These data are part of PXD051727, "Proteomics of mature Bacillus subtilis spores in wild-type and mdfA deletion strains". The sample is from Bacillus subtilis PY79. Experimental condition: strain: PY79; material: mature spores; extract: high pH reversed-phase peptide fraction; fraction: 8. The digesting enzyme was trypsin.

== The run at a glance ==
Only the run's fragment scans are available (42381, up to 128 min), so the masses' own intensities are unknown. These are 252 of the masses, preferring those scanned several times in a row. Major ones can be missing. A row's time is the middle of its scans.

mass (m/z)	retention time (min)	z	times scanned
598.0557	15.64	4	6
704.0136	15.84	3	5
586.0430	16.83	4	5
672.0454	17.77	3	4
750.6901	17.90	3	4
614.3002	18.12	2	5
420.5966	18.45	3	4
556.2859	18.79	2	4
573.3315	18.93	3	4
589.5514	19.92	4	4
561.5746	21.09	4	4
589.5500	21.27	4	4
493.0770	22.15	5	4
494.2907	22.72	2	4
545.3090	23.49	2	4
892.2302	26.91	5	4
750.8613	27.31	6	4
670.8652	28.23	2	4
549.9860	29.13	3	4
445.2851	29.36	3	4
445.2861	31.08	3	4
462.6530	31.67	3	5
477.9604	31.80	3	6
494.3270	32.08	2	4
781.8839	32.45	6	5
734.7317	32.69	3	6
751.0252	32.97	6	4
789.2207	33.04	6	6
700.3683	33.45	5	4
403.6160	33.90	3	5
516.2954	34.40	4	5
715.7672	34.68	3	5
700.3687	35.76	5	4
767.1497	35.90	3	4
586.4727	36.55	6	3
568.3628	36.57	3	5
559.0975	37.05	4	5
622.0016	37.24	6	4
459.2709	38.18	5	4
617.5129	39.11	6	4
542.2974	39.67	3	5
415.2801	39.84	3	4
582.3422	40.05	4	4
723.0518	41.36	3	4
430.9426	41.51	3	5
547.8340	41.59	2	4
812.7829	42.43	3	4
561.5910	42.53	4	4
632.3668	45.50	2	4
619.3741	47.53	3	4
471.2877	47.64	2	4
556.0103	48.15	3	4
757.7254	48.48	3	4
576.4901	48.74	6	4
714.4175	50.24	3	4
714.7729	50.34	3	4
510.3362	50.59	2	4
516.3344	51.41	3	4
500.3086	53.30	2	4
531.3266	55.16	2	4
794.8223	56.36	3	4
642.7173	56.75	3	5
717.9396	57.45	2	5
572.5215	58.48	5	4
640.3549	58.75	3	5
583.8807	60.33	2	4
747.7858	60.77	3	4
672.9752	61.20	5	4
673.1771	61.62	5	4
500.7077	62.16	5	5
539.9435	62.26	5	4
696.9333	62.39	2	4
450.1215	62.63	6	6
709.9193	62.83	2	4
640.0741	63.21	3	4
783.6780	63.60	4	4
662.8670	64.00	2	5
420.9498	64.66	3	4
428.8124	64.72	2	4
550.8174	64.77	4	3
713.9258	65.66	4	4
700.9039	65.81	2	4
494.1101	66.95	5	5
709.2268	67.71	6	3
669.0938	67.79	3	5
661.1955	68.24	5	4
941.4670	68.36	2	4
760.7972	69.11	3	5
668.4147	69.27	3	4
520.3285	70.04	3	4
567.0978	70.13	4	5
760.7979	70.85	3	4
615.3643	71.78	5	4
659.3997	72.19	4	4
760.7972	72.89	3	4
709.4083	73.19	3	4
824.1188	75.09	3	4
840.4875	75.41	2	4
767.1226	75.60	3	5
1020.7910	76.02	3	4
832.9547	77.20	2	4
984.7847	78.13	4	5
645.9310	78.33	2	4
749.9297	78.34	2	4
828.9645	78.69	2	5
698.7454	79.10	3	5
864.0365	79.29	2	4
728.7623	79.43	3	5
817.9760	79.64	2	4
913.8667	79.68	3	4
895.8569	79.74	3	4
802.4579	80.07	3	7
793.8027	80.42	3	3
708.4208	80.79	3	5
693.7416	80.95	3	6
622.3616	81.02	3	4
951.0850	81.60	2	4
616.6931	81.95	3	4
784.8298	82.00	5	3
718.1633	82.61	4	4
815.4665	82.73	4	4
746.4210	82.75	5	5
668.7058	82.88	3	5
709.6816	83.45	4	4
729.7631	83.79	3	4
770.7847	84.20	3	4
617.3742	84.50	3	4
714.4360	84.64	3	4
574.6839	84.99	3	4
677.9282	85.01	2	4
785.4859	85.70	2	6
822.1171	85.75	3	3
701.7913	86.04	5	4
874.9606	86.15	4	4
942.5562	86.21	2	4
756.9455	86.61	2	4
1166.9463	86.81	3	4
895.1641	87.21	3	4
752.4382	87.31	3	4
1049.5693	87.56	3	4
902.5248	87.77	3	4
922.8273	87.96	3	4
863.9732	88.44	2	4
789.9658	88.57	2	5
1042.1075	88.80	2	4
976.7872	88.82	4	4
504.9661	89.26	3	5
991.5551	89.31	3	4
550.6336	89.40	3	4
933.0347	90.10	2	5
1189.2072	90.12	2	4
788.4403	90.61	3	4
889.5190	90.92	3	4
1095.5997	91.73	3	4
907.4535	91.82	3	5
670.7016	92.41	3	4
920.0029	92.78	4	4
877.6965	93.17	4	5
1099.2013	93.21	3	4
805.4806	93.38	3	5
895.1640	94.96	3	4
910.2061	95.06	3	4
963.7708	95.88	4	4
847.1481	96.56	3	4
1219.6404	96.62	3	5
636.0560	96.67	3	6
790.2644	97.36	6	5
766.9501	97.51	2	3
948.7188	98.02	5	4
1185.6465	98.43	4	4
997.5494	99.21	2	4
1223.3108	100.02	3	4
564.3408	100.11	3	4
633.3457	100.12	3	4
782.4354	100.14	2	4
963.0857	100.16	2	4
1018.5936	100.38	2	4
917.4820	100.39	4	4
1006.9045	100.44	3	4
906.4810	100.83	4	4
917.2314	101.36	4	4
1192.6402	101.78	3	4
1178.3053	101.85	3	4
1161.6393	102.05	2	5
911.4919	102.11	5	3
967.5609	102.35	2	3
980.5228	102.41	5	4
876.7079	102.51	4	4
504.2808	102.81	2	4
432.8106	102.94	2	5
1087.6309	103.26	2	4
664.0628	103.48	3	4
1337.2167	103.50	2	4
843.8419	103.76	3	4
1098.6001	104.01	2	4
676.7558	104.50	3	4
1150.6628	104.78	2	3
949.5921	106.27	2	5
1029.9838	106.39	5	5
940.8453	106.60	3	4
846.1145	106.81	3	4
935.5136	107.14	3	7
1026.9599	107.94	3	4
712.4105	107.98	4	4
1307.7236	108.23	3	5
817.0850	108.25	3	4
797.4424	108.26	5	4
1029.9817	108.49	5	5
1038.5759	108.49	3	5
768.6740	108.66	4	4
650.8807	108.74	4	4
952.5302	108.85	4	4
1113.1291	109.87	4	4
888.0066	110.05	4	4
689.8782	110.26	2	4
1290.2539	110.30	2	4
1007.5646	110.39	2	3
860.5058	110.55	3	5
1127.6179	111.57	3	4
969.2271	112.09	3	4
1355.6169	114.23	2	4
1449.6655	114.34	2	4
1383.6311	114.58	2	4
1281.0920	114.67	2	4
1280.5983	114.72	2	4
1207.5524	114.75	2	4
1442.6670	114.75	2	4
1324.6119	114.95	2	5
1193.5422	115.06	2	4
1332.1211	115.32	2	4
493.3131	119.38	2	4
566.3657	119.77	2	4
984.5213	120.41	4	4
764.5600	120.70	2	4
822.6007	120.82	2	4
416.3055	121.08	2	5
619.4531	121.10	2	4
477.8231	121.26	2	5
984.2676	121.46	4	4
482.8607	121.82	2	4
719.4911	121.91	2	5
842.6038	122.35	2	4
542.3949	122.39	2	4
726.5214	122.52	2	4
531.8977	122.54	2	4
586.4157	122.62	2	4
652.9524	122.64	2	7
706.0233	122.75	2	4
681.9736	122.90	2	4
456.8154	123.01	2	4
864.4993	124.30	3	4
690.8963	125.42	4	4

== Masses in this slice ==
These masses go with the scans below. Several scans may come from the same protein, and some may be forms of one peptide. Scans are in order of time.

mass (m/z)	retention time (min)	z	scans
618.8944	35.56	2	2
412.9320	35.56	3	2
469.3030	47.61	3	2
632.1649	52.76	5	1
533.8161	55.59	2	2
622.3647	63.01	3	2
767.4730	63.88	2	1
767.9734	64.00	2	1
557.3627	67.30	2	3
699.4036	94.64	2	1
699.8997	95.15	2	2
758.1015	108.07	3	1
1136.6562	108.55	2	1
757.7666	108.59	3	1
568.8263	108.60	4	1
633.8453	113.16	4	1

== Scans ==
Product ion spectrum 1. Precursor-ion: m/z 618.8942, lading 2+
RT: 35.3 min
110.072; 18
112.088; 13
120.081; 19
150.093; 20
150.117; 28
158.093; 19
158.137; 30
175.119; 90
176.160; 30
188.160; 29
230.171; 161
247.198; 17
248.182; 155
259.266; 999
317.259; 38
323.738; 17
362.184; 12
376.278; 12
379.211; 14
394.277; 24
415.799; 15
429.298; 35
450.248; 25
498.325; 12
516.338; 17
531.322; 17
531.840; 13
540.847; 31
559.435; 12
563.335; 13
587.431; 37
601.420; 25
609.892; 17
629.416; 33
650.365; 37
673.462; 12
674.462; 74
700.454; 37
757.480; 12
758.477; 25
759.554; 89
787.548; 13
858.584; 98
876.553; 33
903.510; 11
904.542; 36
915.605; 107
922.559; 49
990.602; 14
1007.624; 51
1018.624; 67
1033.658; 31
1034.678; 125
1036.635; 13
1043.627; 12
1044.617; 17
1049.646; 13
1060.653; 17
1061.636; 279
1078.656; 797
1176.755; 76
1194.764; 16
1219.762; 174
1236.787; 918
Peptide call: [TMT6plex]-K[TMT6plex]SIAGFR - 0.90
Protein: Large ribosomal subunit protein uL5 (rplE, P12877)
Annotated peaks:
- 112.088: imm. R-17
- 120.081: imm. F
- 158.093: y1-17
- 175.119: y1
- 230.171: intact tag
- 362.184: y3-17
- 379.211: y3
- 450.248: y4
- 531.840: b6^2
- 559.435: a1
- 563.335: y5
- 587.431: b1
- 609.892: precursor-18^2
- 650.365: y6
- 674.462: b2
- 759.554: a3
- 787.548: b3
- 858.584: b4
- 915.605: b5
- 1236.787: precursor

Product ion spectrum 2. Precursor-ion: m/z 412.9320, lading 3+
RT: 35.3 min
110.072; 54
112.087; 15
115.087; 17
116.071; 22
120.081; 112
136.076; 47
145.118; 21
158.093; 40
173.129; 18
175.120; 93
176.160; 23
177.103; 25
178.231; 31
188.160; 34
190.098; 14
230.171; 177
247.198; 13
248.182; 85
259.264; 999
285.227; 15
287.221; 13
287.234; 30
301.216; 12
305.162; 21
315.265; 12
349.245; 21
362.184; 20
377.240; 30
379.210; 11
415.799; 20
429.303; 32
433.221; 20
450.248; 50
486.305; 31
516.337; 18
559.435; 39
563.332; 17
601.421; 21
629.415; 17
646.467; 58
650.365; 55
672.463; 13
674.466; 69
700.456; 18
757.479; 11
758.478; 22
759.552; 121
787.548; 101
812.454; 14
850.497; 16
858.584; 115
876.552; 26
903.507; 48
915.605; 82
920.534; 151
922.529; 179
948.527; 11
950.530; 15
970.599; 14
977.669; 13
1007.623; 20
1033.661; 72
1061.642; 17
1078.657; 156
Same neutral mass as scan 1, at another charge and at about the same time. The peaks in common include scan 1's b3, b4, b5, y1, y3, y4, y5 and y6.
Peptide call: [TMT6plex]-K[TMT6plex]SIAGFR - 0.99
Protein: Large ribosomal subunit protein uL5 (rplE, P12877)
Annotated peaks:
- 112.087: imm. R-17
- 120.081: imm. F
- 158.093: y1-17
- 175.120: y1
- 230.171: intact tag
- 305.162: y2-17
- 362.184: y3-17
- 379.210: y3
- 433.221: y4-17
- 450.248: y4
- 559.435: a1
- 563.332: y5
- 646.467: a2
- 650.365: y6
- 674.466: b2
- 759.552: a3
- 787.548: b3
- 858.584: b4
- 915.605: b5

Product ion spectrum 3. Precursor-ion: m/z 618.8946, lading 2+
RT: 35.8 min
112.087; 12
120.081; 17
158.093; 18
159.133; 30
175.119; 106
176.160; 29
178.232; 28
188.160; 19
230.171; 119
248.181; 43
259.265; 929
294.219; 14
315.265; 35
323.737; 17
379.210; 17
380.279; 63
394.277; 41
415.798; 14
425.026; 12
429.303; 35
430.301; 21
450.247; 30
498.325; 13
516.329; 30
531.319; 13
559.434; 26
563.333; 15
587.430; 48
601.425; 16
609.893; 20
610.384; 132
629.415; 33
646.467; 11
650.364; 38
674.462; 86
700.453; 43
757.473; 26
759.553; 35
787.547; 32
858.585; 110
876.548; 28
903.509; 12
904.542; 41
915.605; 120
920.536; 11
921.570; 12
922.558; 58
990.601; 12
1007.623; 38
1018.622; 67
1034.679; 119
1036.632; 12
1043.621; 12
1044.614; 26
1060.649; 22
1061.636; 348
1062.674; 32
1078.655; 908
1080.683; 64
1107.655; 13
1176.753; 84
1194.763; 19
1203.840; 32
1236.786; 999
Same neutral mass as scan 2, at another charge and at about the same time. The peaks in common include scan 2's b3, b4, b5, y1, y3, y4, y5 and y6.
Peptide call: [TMT6plex]-K[TMT6plex]SIAGFR - 0.99
Protein: Large ribosomal subunit protein uL5 (rplE, P12877)
Annotated peaks:
- 112.087: imm. R-17
- 120.081: imm. F
- 158.093: y1-17
- 175.119: y1
- 230.171: intact tag
- 379.210: y3
- 450.247: y4
- 559.434: a1
- 563.333: y5
- 587.430: b1
- 609.893: precursor-18^2
- 610.384: precursor-17^2
- 646.467: a2
- 650.364: y6
- 674.462: b2
- 759.553: a3
- 787.547: b3
- 858.585: b4
- 915.605: b5
- 1034.679: a6
- 1062.674: b6
- 1236.786: precursor

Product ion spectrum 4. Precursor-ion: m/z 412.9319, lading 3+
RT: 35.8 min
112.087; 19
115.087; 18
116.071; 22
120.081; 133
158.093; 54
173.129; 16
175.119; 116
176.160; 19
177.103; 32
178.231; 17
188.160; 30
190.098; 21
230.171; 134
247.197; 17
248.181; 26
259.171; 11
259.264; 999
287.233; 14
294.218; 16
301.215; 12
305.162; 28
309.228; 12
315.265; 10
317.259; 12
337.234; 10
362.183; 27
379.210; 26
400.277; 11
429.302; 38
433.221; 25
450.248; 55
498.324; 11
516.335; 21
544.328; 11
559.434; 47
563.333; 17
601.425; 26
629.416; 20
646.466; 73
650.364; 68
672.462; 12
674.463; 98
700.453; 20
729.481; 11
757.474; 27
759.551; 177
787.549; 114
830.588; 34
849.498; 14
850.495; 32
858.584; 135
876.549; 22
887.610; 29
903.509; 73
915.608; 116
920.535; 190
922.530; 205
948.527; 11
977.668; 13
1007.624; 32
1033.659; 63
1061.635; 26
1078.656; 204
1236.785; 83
Same neutral mass as scan 1, in a different charge state. Shared peaks include that scan's b3, b4, b5, y1, y3, y4, y5 and y6.
Peptide call: [TMT6plex]-K[TMT6plex]SIAGFR - 0.99
Protein: Large ribosomal subunit protein uL5 (rplE, P12877)
Annotated peaks:
- 112.087: imm. R-17
- 120.081: imm. F
- 158.093: y1-17
- 175.119: y1
- 230.171: intact tag
- 294.218: b1^2
- 305.162: y2-17
- 362.183: y3-17
- 379.210: y3
- 433.221: y4-17
- 450.248: y4
- 559.434: a1
- 563.333: y5
- 646.466: a2
- 650.364: y6
- 674.463: b2
- 759.551: a3
- 787.549: b3
- 830.588: a4
- 858.584: b4
- 887.610: a5
- 915.608: b5
- 1236.785: precursor

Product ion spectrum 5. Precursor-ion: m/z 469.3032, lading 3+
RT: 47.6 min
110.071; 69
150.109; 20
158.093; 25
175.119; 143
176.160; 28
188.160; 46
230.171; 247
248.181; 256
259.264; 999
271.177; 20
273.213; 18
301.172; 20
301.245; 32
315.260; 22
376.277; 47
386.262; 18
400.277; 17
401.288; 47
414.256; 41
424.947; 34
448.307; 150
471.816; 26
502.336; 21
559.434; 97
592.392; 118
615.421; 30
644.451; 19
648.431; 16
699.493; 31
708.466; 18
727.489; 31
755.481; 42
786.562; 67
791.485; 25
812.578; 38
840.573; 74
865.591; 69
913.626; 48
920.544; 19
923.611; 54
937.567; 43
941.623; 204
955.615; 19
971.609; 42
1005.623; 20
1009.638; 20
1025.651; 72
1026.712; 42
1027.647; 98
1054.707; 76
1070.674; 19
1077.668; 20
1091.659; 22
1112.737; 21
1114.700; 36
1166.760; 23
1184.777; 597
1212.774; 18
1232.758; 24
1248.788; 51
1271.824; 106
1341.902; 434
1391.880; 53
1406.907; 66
Peptide call: [TMT6plex]-K[TMT6plex]GM[Oxidation]LTLLR - 0.90
Protein: Uncharacterized protein YhbE (yhbE, P39132)
Annotated peaks:
- 158.093: y1-17
- 175.119: y1
- 230.171: intact tag
- 271.177: y2-17
- 401.288: y3
- 502.336: y4
- 559.434: a1
- 615.421: y5
- 644.451: b2
- 727.489: b3-64
- 755.481: y7-64
- 791.485: b3
- 840.573: b4-64
- 941.623: b5-64
- 1005.623: b5
- 1054.707: b6-64

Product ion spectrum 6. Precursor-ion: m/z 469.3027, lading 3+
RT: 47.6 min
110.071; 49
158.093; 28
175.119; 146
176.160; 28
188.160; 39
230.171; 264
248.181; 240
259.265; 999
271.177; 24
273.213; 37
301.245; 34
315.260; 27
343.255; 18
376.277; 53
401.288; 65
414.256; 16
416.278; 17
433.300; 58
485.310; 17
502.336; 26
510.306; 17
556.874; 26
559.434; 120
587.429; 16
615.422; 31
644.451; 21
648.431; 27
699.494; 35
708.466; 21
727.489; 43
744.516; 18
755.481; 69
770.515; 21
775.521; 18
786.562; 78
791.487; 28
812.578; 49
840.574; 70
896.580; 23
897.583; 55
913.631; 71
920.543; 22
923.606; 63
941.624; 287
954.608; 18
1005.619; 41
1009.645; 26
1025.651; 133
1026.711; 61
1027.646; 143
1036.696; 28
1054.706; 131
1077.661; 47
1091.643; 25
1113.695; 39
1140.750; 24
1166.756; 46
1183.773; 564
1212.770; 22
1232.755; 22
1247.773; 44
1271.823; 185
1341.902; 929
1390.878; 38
Same precursor as scan 5 and at about the same time. The peaks in common include that scan's b2, b3, b5, y1, y3, y4 and y5.
Peptide call: [TMT6plex]-K[TMT6plex]GM[Oxidation]LTLLR - 0.90
Protein: Uncharacterized protein YhbE (yhbE, P39132)
Annotated peaks:
- 158.093: y1-17
- 175.119: y1
- 230.171: intact tag
- 271.177: y2-17
- 401.288: y3
- 485.310: y4-17
- 502.336: y4
- 559.434: a1
- 587.429: b1
- 615.422: y5
- 644.451: b2
- 727.489: b3-64
- 755.481: y7-64
- 791.487: b3
- 840.574: b4-64
- 941.624: b5-64
- 1005.619: b5
- 1054.706: b6-64

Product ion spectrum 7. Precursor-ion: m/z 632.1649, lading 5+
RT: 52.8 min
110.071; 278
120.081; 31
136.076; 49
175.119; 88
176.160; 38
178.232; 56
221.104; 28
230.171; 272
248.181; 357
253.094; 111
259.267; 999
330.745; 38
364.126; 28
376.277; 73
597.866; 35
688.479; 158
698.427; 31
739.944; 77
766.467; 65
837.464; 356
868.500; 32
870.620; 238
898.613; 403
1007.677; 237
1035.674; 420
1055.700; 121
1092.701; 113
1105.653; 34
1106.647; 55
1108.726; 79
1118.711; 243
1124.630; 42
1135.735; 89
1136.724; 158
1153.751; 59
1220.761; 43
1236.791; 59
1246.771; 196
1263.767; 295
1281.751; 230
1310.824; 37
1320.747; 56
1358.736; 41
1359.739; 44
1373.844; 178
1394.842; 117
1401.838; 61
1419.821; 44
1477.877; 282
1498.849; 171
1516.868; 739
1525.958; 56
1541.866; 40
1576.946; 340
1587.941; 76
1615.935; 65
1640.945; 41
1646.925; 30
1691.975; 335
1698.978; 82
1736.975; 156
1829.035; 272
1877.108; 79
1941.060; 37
Peptide call: [TMT6plex]-TK[TMT6plex]PIHTQHDVM[Oxidation]ISK[TMT6plex]PAAFLYR - 0.99
Protein: Gamma-D-glutamyl-L-lysine dipeptidyl-peptidase (ykfC, O35010)
Annotated peaks:
- 110.071: imm. H
- 120.081: imm. F
- 136.076: imm. Y
- 175.119: y1
- 230.171: intact tag
- 253.094: internal HD
- 597.866: y8^2
- 688.479: b2
- 837.464: y7
- 870.620: a4
- 898.613: b4
- 1007.677: a5
- 1035.674: b5
- 1108.726: a6
- 1118.711: b6-18
- 1136.724: b6
- 1246.771: b7-18
- 1281.751: y9
- 1373.844: a8
- 1394.842: y10
- 1401.838: b8
- 1477.877: y11-64
- 1498.849: b9-18
- 1516.868: b9
- 1541.866: y11
- 1576.946: y12-64
- 1587.941: a10
- 1615.935: b10
- 1640.945: y12
- 1691.975: y13-64
- 1698.978: b11-64
- 1829.035: y14-64

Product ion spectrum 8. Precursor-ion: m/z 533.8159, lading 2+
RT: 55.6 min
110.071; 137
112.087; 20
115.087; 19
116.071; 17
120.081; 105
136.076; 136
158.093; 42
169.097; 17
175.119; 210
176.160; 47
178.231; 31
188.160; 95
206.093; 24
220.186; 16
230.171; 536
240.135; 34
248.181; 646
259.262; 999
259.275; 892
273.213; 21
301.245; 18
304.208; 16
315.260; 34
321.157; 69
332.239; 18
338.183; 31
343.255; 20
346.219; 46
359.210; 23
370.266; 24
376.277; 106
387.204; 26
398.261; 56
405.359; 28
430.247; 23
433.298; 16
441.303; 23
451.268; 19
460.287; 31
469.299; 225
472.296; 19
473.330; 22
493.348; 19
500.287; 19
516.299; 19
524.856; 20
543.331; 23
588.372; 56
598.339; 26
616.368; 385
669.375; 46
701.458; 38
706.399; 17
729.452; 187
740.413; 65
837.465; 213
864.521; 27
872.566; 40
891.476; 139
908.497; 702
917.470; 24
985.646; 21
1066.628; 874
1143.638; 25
Peptide call: [TMT6plex]-PAAFLYR - 0.99
Protein: Gamma-D-glutamyl-L-lysine dipeptidyl-peptidase (ykfC, O35010)
Annotated peaks:
- 112.087: imm. R-17
- 120.081: imm. F
- 136.076: imm. Y
- 158.093: y1-17
- 175.119: y1
- 230.171: intact tag
- 321.157: y2-17
- 338.183: y2
- 370.266: a2
- 398.261: b2
- 441.303: a3
- 451.268: y3
- 469.299: b3
- 588.372: a4
- 598.339: y4
- 616.368: b4
- 669.375: y5
- 701.458: a5
- 729.452: b5
- 740.413: y6
- 1066.628: precursor

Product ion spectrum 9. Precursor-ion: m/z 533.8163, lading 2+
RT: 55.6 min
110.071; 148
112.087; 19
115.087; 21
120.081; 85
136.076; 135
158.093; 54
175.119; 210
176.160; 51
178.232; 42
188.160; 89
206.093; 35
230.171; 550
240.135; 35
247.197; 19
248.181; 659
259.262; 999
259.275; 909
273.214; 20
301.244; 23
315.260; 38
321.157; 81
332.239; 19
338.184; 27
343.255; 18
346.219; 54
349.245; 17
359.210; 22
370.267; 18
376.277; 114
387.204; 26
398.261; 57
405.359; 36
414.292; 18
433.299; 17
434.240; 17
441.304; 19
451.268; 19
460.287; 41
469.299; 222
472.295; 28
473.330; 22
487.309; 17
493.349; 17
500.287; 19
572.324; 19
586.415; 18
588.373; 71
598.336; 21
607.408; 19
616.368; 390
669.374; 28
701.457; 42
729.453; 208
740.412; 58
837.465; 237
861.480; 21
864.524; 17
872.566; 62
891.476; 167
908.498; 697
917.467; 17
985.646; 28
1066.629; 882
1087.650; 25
Same precursor as scan 8 and at about the same time. Shared peaks include scan 8's b4, b5, y1, y2, y3, y4, y5 and y6.
Peptide call: [TMT6plex]-PAAFLYR - 0.99
Protein: Gamma-D-glutamyl-L-lysine dipeptidyl-peptidase (ykfC, O35010)
Annotated peaks:
- 112.087: imm. R-17
- 120.081: imm. F
- 136.076: imm. Y
- 158.093: y1-17
- 175.119: y1
- 230.171: intact tag
- 321.157: y2-17
- 338.184: y2
- 370.267: a2
- 398.261: b2
- 434.240: y3-17
- 441.304: a3
- 451.268: y3
- 469.299: b3
- 588.373: a4
- 598.336: y4
- 616.368: b4
- 669.374: y5
- 701.457: a5
- 729.453: b5
- 740.412: y6
- 1066.629: precursor

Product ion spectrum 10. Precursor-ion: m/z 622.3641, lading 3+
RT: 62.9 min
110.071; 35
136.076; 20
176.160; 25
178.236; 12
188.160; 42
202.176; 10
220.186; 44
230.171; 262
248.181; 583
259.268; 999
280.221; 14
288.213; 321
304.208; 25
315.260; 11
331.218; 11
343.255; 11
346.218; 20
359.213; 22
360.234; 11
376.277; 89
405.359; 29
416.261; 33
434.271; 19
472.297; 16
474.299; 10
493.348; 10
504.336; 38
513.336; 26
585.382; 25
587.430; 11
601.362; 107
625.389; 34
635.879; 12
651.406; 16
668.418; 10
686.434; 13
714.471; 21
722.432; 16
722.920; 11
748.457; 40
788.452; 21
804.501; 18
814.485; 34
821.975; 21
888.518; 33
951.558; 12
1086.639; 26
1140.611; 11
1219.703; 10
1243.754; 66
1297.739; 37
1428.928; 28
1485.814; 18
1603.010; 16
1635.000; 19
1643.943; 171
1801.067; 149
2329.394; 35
Peptide call: [TMT6plex]-ELLTQVGM[Oxidation]PFQK[TMT6plex] - 0.90
Protein: Large ribosomal subunit protein uL5 (rplE, P12877)
Annotated peaks:
- 230.171: intact tag
- 331.218: a1
- 359.213: b1
- 376.277: y1
- 472.297: b2
- 504.336: y2
- 585.382: b3
- 651.406: y3
- 668.418: b4-18
- 686.434: b4
- 748.457: y4
- 814.485: b5
- 888.518: y6-64
- 1297.739: b10-64

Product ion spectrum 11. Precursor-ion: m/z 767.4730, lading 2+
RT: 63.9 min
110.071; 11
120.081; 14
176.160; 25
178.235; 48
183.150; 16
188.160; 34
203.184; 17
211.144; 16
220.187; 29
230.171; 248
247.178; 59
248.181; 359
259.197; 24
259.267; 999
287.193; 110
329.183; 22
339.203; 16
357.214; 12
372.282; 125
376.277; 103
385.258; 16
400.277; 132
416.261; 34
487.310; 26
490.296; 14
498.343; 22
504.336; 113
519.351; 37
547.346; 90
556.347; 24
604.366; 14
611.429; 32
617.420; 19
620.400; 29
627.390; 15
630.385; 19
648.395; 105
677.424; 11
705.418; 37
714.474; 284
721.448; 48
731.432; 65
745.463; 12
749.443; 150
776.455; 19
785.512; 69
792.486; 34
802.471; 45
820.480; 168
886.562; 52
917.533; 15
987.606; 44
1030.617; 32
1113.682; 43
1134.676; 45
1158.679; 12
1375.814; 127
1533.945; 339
Peptide call: [TMT6plex]-GIFTTAPIQK[TMT6plex] - 0.99
Protein: Spore coat polysaccharide biosynthesis protein SpsE (spsE, P39625)
Annotated peaks:
- 120.081: imm. F
- 183.150: internal PI-28
- 211.144: internal PI
- 230.171: intact tag
- 259.197: a1
- 287.193: b1
- 339.203: internal PIQ
- 372.282: a2
- 376.277: y1
- 400.277: b2
- 487.310: y2-17
- 504.336: y2
- 519.351: a3
- 547.346: b3
- 617.420: y3
- 620.400: a4
- 630.385: b4-18
- 648.395: b4
- 714.474: y4
- 721.448: a5
- 731.432: b5-18
- 749.443: b5
- 785.512: y5
- 792.486: a6
- 802.471: b6-18
- 820.480: b6
- 886.562: y6
- 917.533: b7
- 987.606: y7
- 1030.617: b8
- 1134.676: y8
- 1158.679: b9
- 1533.945: precursor

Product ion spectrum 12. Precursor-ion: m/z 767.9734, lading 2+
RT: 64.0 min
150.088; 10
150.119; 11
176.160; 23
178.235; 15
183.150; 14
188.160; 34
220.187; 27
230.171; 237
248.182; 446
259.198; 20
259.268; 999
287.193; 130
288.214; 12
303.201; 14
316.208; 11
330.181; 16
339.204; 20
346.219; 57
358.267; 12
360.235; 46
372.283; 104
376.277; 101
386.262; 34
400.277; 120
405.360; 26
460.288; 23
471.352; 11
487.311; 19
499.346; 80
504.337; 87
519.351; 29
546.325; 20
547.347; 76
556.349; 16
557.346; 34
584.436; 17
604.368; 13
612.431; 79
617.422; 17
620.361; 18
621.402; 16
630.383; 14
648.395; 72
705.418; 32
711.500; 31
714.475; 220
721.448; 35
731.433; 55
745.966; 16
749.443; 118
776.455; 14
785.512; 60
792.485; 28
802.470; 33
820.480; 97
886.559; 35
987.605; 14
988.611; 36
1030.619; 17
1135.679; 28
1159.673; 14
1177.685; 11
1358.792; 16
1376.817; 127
Peptide call: [TMT6plex]-GIFTTAPIQK[TMT6plex] isolated at M+1 - 0.99
Protein: Spore coat polysaccharide biosynthesis protein SpsE (spsE, P39625)
Annotated peaks:
- 230.171: intact tag
- 259.198: a1
- 287.193: b1
- 339.204: internal PIQ
- 358.267: y1-18
- 372.283: a2
- 376.277: y1
- 400.277: b2
- 487.311: y2-17
- 504.337: y2
- 519.351: a3
- 547.347: b3
- 617.422: y3
- 630.383: b4-18
- 648.395: b4
- 714.475: y4
- 721.448: a5
- 731.433: b5-18
- 749.443: b5
- 785.512: y5
- 792.485: a6
- 802.470: b6-18
- 820.480: b6
- 886.559: y6
- 987.605: y7
- 988.611: y7 13C
- 1030.619: b8

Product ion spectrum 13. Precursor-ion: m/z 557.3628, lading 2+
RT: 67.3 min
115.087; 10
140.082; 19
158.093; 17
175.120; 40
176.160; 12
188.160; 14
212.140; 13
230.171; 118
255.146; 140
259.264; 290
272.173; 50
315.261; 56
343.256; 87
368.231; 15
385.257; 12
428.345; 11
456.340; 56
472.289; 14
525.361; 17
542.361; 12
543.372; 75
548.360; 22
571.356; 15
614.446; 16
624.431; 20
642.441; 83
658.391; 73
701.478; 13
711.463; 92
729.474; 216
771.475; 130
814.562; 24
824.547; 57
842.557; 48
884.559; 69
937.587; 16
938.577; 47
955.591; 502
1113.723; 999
Peptide call: [TMT6plex]-LISVSLPR - 0.99
Protein: Large ribosomal subunit protein uL5 (rplE, P12877)
Annotated peaks:
- 158.093: y1-17
- 175.120: y1
- 230.171: intact tag
- 255.146: y2-17
- 272.173: y2
- 315.261: a1
- 343.256: b1
- 368.231: y3-17
- 385.257: y3
- 428.345: a2
- 456.340: b2
- 472.289: y4
- 525.361: b3-18
- 543.372: b3
- 548.360: precursor-18^2
- 571.356: y5
- 614.446: a4
- 624.431: b4-18
- 642.441: b4
- 658.391: y6
- 701.478: a5
- 711.463: b5-18
- 729.474: b5
- 771.475: y7
- 814.562: a6
- 824.547: b6-18
- 842.557: b6
- 1113.723: precursor

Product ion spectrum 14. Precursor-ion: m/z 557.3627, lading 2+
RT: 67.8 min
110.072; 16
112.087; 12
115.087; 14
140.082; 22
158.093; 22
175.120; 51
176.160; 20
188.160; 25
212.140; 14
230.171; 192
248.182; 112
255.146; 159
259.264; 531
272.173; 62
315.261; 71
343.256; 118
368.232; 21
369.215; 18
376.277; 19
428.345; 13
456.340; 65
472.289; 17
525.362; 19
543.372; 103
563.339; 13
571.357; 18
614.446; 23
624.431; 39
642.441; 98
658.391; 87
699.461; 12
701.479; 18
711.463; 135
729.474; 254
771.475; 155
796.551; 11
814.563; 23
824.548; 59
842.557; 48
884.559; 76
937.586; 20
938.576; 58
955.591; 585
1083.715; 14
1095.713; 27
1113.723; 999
Same precursor as scan 13. The peaks in common include scan 13's b5, b6, y1, y2, y4, y5, y6 and y7.
Peptide call: [TMT6plex]-LISVSLPR - 0.99
Protein: Large ribosomal subunit protein uL5 (rplE, P12877)
Annotated peaks:
- 112.087: imm. R-17
- 158.093: y1-17
- 175.120: y1
- 230.171: intact tag
- 255.146: y2-17
- 272.173: y2
- 315.261: a1
- 343.256: b1
- 368.232: y3-17
- 428.345: a2
- 456.340: b2
- 472.289: y4
- 525.362: b3-18
- 543.372: b3
- 571.357: y5
- 614.446: a4
- 624.431: b4-18
- 642.441: b4
- 658.391: y6
- 701.479: a5
- 711.463: b5-18
- 729.474: b5
- 771.475: y7
- 814.563: a6
- 824.548: b6-18
- 842.557: b6
- 1113.723: precursor

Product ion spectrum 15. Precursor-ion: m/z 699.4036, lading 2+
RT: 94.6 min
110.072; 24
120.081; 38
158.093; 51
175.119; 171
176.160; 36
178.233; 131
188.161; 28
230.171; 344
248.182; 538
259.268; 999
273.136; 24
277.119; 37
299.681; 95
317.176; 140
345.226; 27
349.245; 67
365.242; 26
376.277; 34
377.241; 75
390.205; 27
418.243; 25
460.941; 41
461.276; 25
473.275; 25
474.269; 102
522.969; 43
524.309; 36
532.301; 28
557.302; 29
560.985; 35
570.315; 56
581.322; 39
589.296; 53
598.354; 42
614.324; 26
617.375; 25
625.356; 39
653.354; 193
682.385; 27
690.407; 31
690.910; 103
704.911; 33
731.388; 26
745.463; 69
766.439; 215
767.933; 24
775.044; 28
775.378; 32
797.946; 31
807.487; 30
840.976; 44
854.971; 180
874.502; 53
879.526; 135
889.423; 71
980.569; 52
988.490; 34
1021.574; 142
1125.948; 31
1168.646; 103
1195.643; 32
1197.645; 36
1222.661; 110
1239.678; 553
Peptide call: [TMT6plex]-FFELLTSGVR - 0.99
Protein: Spore coat polysaccharide biosynthesis protein SpsE (spsE, P39625)
Annotated peaks:
- 120.081: imm. F
- 158.093: y1-17
- 175.119: y1
- 230.171: intact tag
- 349.245: a1
- 377.241: b1
- 390.205: internal FEL
- 418.243: y4
- 524.309: b2
- 625.356: a3
- 653.354: b3
- 690.407: precursor-18^2
- 745.463: y7
- 766.439: b4
- 874.502: y8
- 879.526: b5
- 980.569: b6
- 1021.574: y9

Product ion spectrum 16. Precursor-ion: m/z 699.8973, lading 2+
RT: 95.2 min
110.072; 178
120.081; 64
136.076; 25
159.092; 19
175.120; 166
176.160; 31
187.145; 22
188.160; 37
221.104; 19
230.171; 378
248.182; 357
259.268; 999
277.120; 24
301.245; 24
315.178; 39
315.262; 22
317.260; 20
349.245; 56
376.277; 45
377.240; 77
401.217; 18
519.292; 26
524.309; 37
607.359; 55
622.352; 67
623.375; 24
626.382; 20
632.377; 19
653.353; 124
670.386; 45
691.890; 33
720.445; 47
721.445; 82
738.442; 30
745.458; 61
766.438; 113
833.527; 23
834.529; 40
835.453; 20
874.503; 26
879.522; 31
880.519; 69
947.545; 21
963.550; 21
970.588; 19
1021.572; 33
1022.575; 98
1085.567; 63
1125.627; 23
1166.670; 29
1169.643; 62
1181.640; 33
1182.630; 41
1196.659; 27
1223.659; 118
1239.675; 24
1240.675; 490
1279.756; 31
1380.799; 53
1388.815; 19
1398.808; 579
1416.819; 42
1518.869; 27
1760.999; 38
Peptide call: [TMT6plex]-FFELLTSGVR isolated at M+1 - 0.90
Protein: Spore coat polysaccharide biosynthesis protein SpsE (spsE, P39625)
Annotated peaks:
- 120.081: imm. F
- 175.120: y1
- 230.171: intact tag
- 349.245: a1
- 377.240: b1
- 401.217: y4-17
- 519.292: y5
- 524.309: b2
- 632.377: y6
- 653.353: b3
- 738.442: a4
- 745.458: y7
- 766.438: b4
- 874.503: y8
- 879.522: b5
- 880.519: b5 13C
- 1021.572: y9
- 1022.575: y9 13C

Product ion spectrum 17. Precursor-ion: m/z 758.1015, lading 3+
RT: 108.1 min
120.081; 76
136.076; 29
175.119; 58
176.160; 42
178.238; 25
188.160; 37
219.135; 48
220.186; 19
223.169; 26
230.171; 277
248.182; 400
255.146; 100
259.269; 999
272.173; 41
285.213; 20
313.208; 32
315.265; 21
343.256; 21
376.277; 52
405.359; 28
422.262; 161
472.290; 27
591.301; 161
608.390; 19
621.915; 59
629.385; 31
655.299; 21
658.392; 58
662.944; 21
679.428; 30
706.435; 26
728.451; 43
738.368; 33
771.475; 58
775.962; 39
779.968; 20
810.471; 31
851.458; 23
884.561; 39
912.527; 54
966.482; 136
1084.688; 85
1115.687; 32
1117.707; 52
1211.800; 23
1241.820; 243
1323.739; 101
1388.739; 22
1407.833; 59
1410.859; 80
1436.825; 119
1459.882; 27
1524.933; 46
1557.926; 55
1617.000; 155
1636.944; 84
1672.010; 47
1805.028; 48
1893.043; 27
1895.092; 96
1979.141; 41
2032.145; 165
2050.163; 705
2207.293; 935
Peptide call: [TMT6plex]-M[Oxidation]YDFLDK[TMT6plex]LISVSLPR isolated at M+1 - 0.90
Protein: Large ribosomal subunit protein uL5 (rplE, P12877)
Annotated peaks:
- 120.081: imm. F
- 136.076: imm. Y
- 175.119: y1
- 230.171: intact tag
- 255.146: y2-17
- 272.173: y2
- 472.290: y4
- 591.301: b3-64
- 655.299: b3
- 658.392: y6
- 738.368: b4-64
- 771.475: y7
- 851.458: b5-64
- 884.561: y8
- 966.482: b6-64
- 1241.820: y9
- 1323.739: b7-64
- 1436.825: b8-64
- 1617.000: y12
- 1636.944: b10-64
- 1895.092: y14

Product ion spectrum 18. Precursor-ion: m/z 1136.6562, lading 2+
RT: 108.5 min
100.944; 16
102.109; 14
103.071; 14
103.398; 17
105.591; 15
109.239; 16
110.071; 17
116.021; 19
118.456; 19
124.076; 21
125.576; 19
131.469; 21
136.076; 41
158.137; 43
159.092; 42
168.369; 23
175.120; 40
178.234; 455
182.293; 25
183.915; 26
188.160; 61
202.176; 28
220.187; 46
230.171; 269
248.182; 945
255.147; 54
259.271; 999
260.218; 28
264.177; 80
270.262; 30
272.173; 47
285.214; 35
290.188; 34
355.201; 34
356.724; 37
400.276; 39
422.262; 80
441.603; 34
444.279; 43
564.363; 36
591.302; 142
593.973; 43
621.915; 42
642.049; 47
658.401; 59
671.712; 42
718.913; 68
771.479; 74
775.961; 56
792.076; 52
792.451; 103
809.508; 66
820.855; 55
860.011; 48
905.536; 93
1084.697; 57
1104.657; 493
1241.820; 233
Peptide call: [TMT6plex]-M[Oxidation]YDFLDK[TMT6plex]LISVSLPR isolated at M+1 - 0.45
Protein: Large ribosomal subunit protein uL5 (rplE, P12877), if the peptide is right
Annotated peaks:
- 136.076: imm. Y
- 175.120: y1
- 230.171: intact tag
- 255.147: y2-17
- 272.173: y2
- 591.302: b3-64
- 658.401: y6
- 771.479: y7
- 1241.820: y9

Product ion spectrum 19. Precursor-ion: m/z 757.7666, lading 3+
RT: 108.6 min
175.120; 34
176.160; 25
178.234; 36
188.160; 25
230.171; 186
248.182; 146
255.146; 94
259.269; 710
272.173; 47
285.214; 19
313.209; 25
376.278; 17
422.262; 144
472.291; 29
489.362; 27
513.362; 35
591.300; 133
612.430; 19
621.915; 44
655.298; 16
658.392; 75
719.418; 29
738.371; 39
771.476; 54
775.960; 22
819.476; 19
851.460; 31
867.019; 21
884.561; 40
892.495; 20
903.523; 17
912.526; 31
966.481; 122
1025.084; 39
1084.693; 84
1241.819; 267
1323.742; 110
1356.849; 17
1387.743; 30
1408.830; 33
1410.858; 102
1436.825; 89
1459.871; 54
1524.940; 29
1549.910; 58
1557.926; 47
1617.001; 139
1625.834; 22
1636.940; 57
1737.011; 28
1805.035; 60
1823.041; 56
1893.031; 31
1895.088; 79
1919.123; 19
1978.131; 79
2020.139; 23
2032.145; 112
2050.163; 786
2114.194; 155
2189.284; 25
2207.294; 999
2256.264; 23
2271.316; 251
Compared with scan 13, this peptide measures about 1157.57 Da heavier. Recurring here: scan 13's y1, y2, y4, y6 and y7.
Peptide call: [TMT6plex]-M[Oxidation]YDFLDK[TMT6plex]LISVSLPR - 0.90
Protein: Large ribosomal subunit protein uL5 (rplE, P12877)
Annotated peaks:
- 175.120: y1
- 230.171: intact tag
- 255.146: y2-17
- 272.173: y2
- 472.291: y4
- 591.300: b3-64
- 655.298: b3
- 658.392: y6
- 738.371: b4-64
- 771.476: y7
- 884.561: y8
- 966.481: b6-64
- 1241.819: y9
- 1323.742: b7-64
- 1356.849: y10
- 1387.743: b7
- 1436.825: b8-64
- 1549.910: b9-64
- 1617.001: y12
- 1636.940: b10-64
- 1823.041: b12-64
- 1895.088: y14

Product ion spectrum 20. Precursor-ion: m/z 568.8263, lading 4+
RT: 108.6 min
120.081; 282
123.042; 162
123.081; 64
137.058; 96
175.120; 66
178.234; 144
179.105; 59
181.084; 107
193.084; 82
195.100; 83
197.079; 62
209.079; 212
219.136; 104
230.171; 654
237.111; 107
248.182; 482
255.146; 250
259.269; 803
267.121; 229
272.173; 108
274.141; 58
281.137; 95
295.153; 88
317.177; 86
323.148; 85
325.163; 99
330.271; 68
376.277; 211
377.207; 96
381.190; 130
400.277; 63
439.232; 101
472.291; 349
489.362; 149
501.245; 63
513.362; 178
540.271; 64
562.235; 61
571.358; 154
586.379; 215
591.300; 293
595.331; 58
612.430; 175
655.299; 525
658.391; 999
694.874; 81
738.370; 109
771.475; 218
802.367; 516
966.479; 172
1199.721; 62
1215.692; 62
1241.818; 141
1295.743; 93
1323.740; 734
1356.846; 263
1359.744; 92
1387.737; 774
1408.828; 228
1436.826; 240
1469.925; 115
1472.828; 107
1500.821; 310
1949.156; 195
Peptide call: [TMT6plex]-M[Oxidation]YDFLDK[TMT6plex]LISVSLPR isolated at M+1 - 0.99
Protein: Large ribosomal subunit protein uL5 (rplE, P12877)
Annotated peaks:
- 120.081: imm. F
- 175.120: y1
- 230.171: intact tag
- 255.146: y2-17
- 272.173: y2
- 274.141: internal SVS
- 377.207: b1
- 472.291: y4
- 540.271: b2
- 571.358: y5
- 586.379: internal LDK[TMT6plex]
- 591.300: b3-64
- 655.299: b3
- 658.391: y6
- 738.370: b4-64
- 771.475: y7
- 802.367: b4
- 966.479: b6-64
- 1241.818: y9
- 1323.740: b7-64
- 1356.846: y10
- 1359.744: a7
- 1387.737: b7
- 1436.826: b8-64
- 1469.925: y11
- 1472.828: a8
- 1500.821: b8

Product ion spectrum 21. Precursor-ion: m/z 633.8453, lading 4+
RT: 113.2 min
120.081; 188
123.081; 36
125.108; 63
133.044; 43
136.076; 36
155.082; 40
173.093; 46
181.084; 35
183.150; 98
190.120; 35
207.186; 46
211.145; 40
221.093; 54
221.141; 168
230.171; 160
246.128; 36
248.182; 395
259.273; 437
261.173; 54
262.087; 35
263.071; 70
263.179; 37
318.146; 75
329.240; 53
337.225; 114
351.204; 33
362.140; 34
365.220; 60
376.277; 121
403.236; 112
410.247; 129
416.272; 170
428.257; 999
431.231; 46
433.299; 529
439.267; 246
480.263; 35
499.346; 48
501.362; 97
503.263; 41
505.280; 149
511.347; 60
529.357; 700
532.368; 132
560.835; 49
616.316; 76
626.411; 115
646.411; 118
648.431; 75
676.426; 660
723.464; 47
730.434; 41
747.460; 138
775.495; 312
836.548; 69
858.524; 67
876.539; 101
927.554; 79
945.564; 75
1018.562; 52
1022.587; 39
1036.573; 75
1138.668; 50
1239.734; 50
Peptide call: [TMT6plex]-VSLFVTC[Carbamidomethyl]LVDM[Oxidation]FQTNVGK[TMT6plex] - 0.99
Protein: Lactate utilization protein A (lutA, O07020)
Annotated peaks:
- 120.081: imm. F
- 133.044: imm. C(cam)
- 230.171: intact tag
- 262.087: internal TC[Carbamidomethyl]
- 263.071: internal DM[Oxidation]
- 329.240: b1
- 362.140: internal VDM[Oxidation]
- 376.277: y1
- 416.272: b2
- 433.299: y2
- 501.362: a3
- 511.347: b3-18
- 529.357: b3
- 532.368: y3
- 646.411: y4
- 648.431: a4
- 676.426: b4
- 730.434: y5-17
- 747.460: y5
- 775.495: b5
- 876.539: b6
- 1018.562: b7-18
- 1022.587: y7
- 1036.573: b7

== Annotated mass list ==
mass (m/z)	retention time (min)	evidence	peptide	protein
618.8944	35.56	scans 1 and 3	[TMT6plex]-K[TMT6plex]SIAGFR	rplE
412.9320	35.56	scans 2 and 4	[TMT6plex]-K[TMT6plex]SIAGFR	rplE
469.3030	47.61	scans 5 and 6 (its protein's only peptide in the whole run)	[TMT6plex]-K[TMT6plex]GM[Oxidation]LTLLR	yhbE (rests on one peptide)
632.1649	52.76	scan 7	[TMT6plex]-TK[TMT6plex]PIHTQHDVM[Oxidation]ISK[TMT6plex]PAAFLYR	ykfC
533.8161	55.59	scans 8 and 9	[TMT6plex]-PAAFLYR	ykfC
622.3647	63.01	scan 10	[TMT6plex]-ELLTQVGM[Oxidation]PFQK[TMT6plex]	rplE
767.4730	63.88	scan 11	[TMT6plex]-GIFTTAPIQK[TMT6plex]	spsE
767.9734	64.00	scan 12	[TMT6plex]-GIFTTAPIQK[TMT6plex] isolated at M+1	spsE
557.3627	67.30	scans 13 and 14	[TMT6plex]-LISVSLPR	rplE
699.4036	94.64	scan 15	[TMT6plex]-FFELLTSGVR	spsE
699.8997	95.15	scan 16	[TMT6plex]-FFELLTSGVR isolated at M+1	spsE
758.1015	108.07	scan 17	[TMT6plex]-M[Oxidation]YDFLDK[TMT6plex]LISVSLPR isolated at M+1	rplE
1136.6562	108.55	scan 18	[TMT6plex]-M[Oxidation]YDFLDK[TMT6plex]LISVSLPR isolated at M+1 (only a guess)	rplE, if the peptide is right
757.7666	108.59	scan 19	[TMT6plex]-M[Oxidation]YDFLDK[TMT6plex]LISVSLPR	rplE
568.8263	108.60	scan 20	[TMT6plex]-M[Oxidation]YDFLDK[TMT6plex]LISVSLPR isolated at M+1	rplE
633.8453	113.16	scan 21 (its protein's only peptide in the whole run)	[TMT6plex]-VSLFVTC[Carbamidomethyl]LVDM[Oxidation]FQTNVGK[TMT6plex]	lutA (rests on one peptide)

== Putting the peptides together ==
- Scans 1, 2, 3, 4, 10, 13, 14, 17, 19 and 20: 4 peptides of Large ribosomal subunit protein uL5 (rplE, P12877). These scans cover residues 72-78, 96-110 and 168-179 of its 179 residues. Scan 18 may belong here too.
- Scans 7, 8 and 9: 2 peptides of Gamma-D-glutamyl-L-lysine dipeptidyl-peptidase (ykfC, O35010). These scans cover residues 102-122 of its 296 residues.
- Scans 11, 12, 15 and 16: 2 peptides of Spore coat polysaccharide biosynthesis protein SpsE (spsE, P39625). These scans cover residues 305-314 and 339-348 of its 373 residues.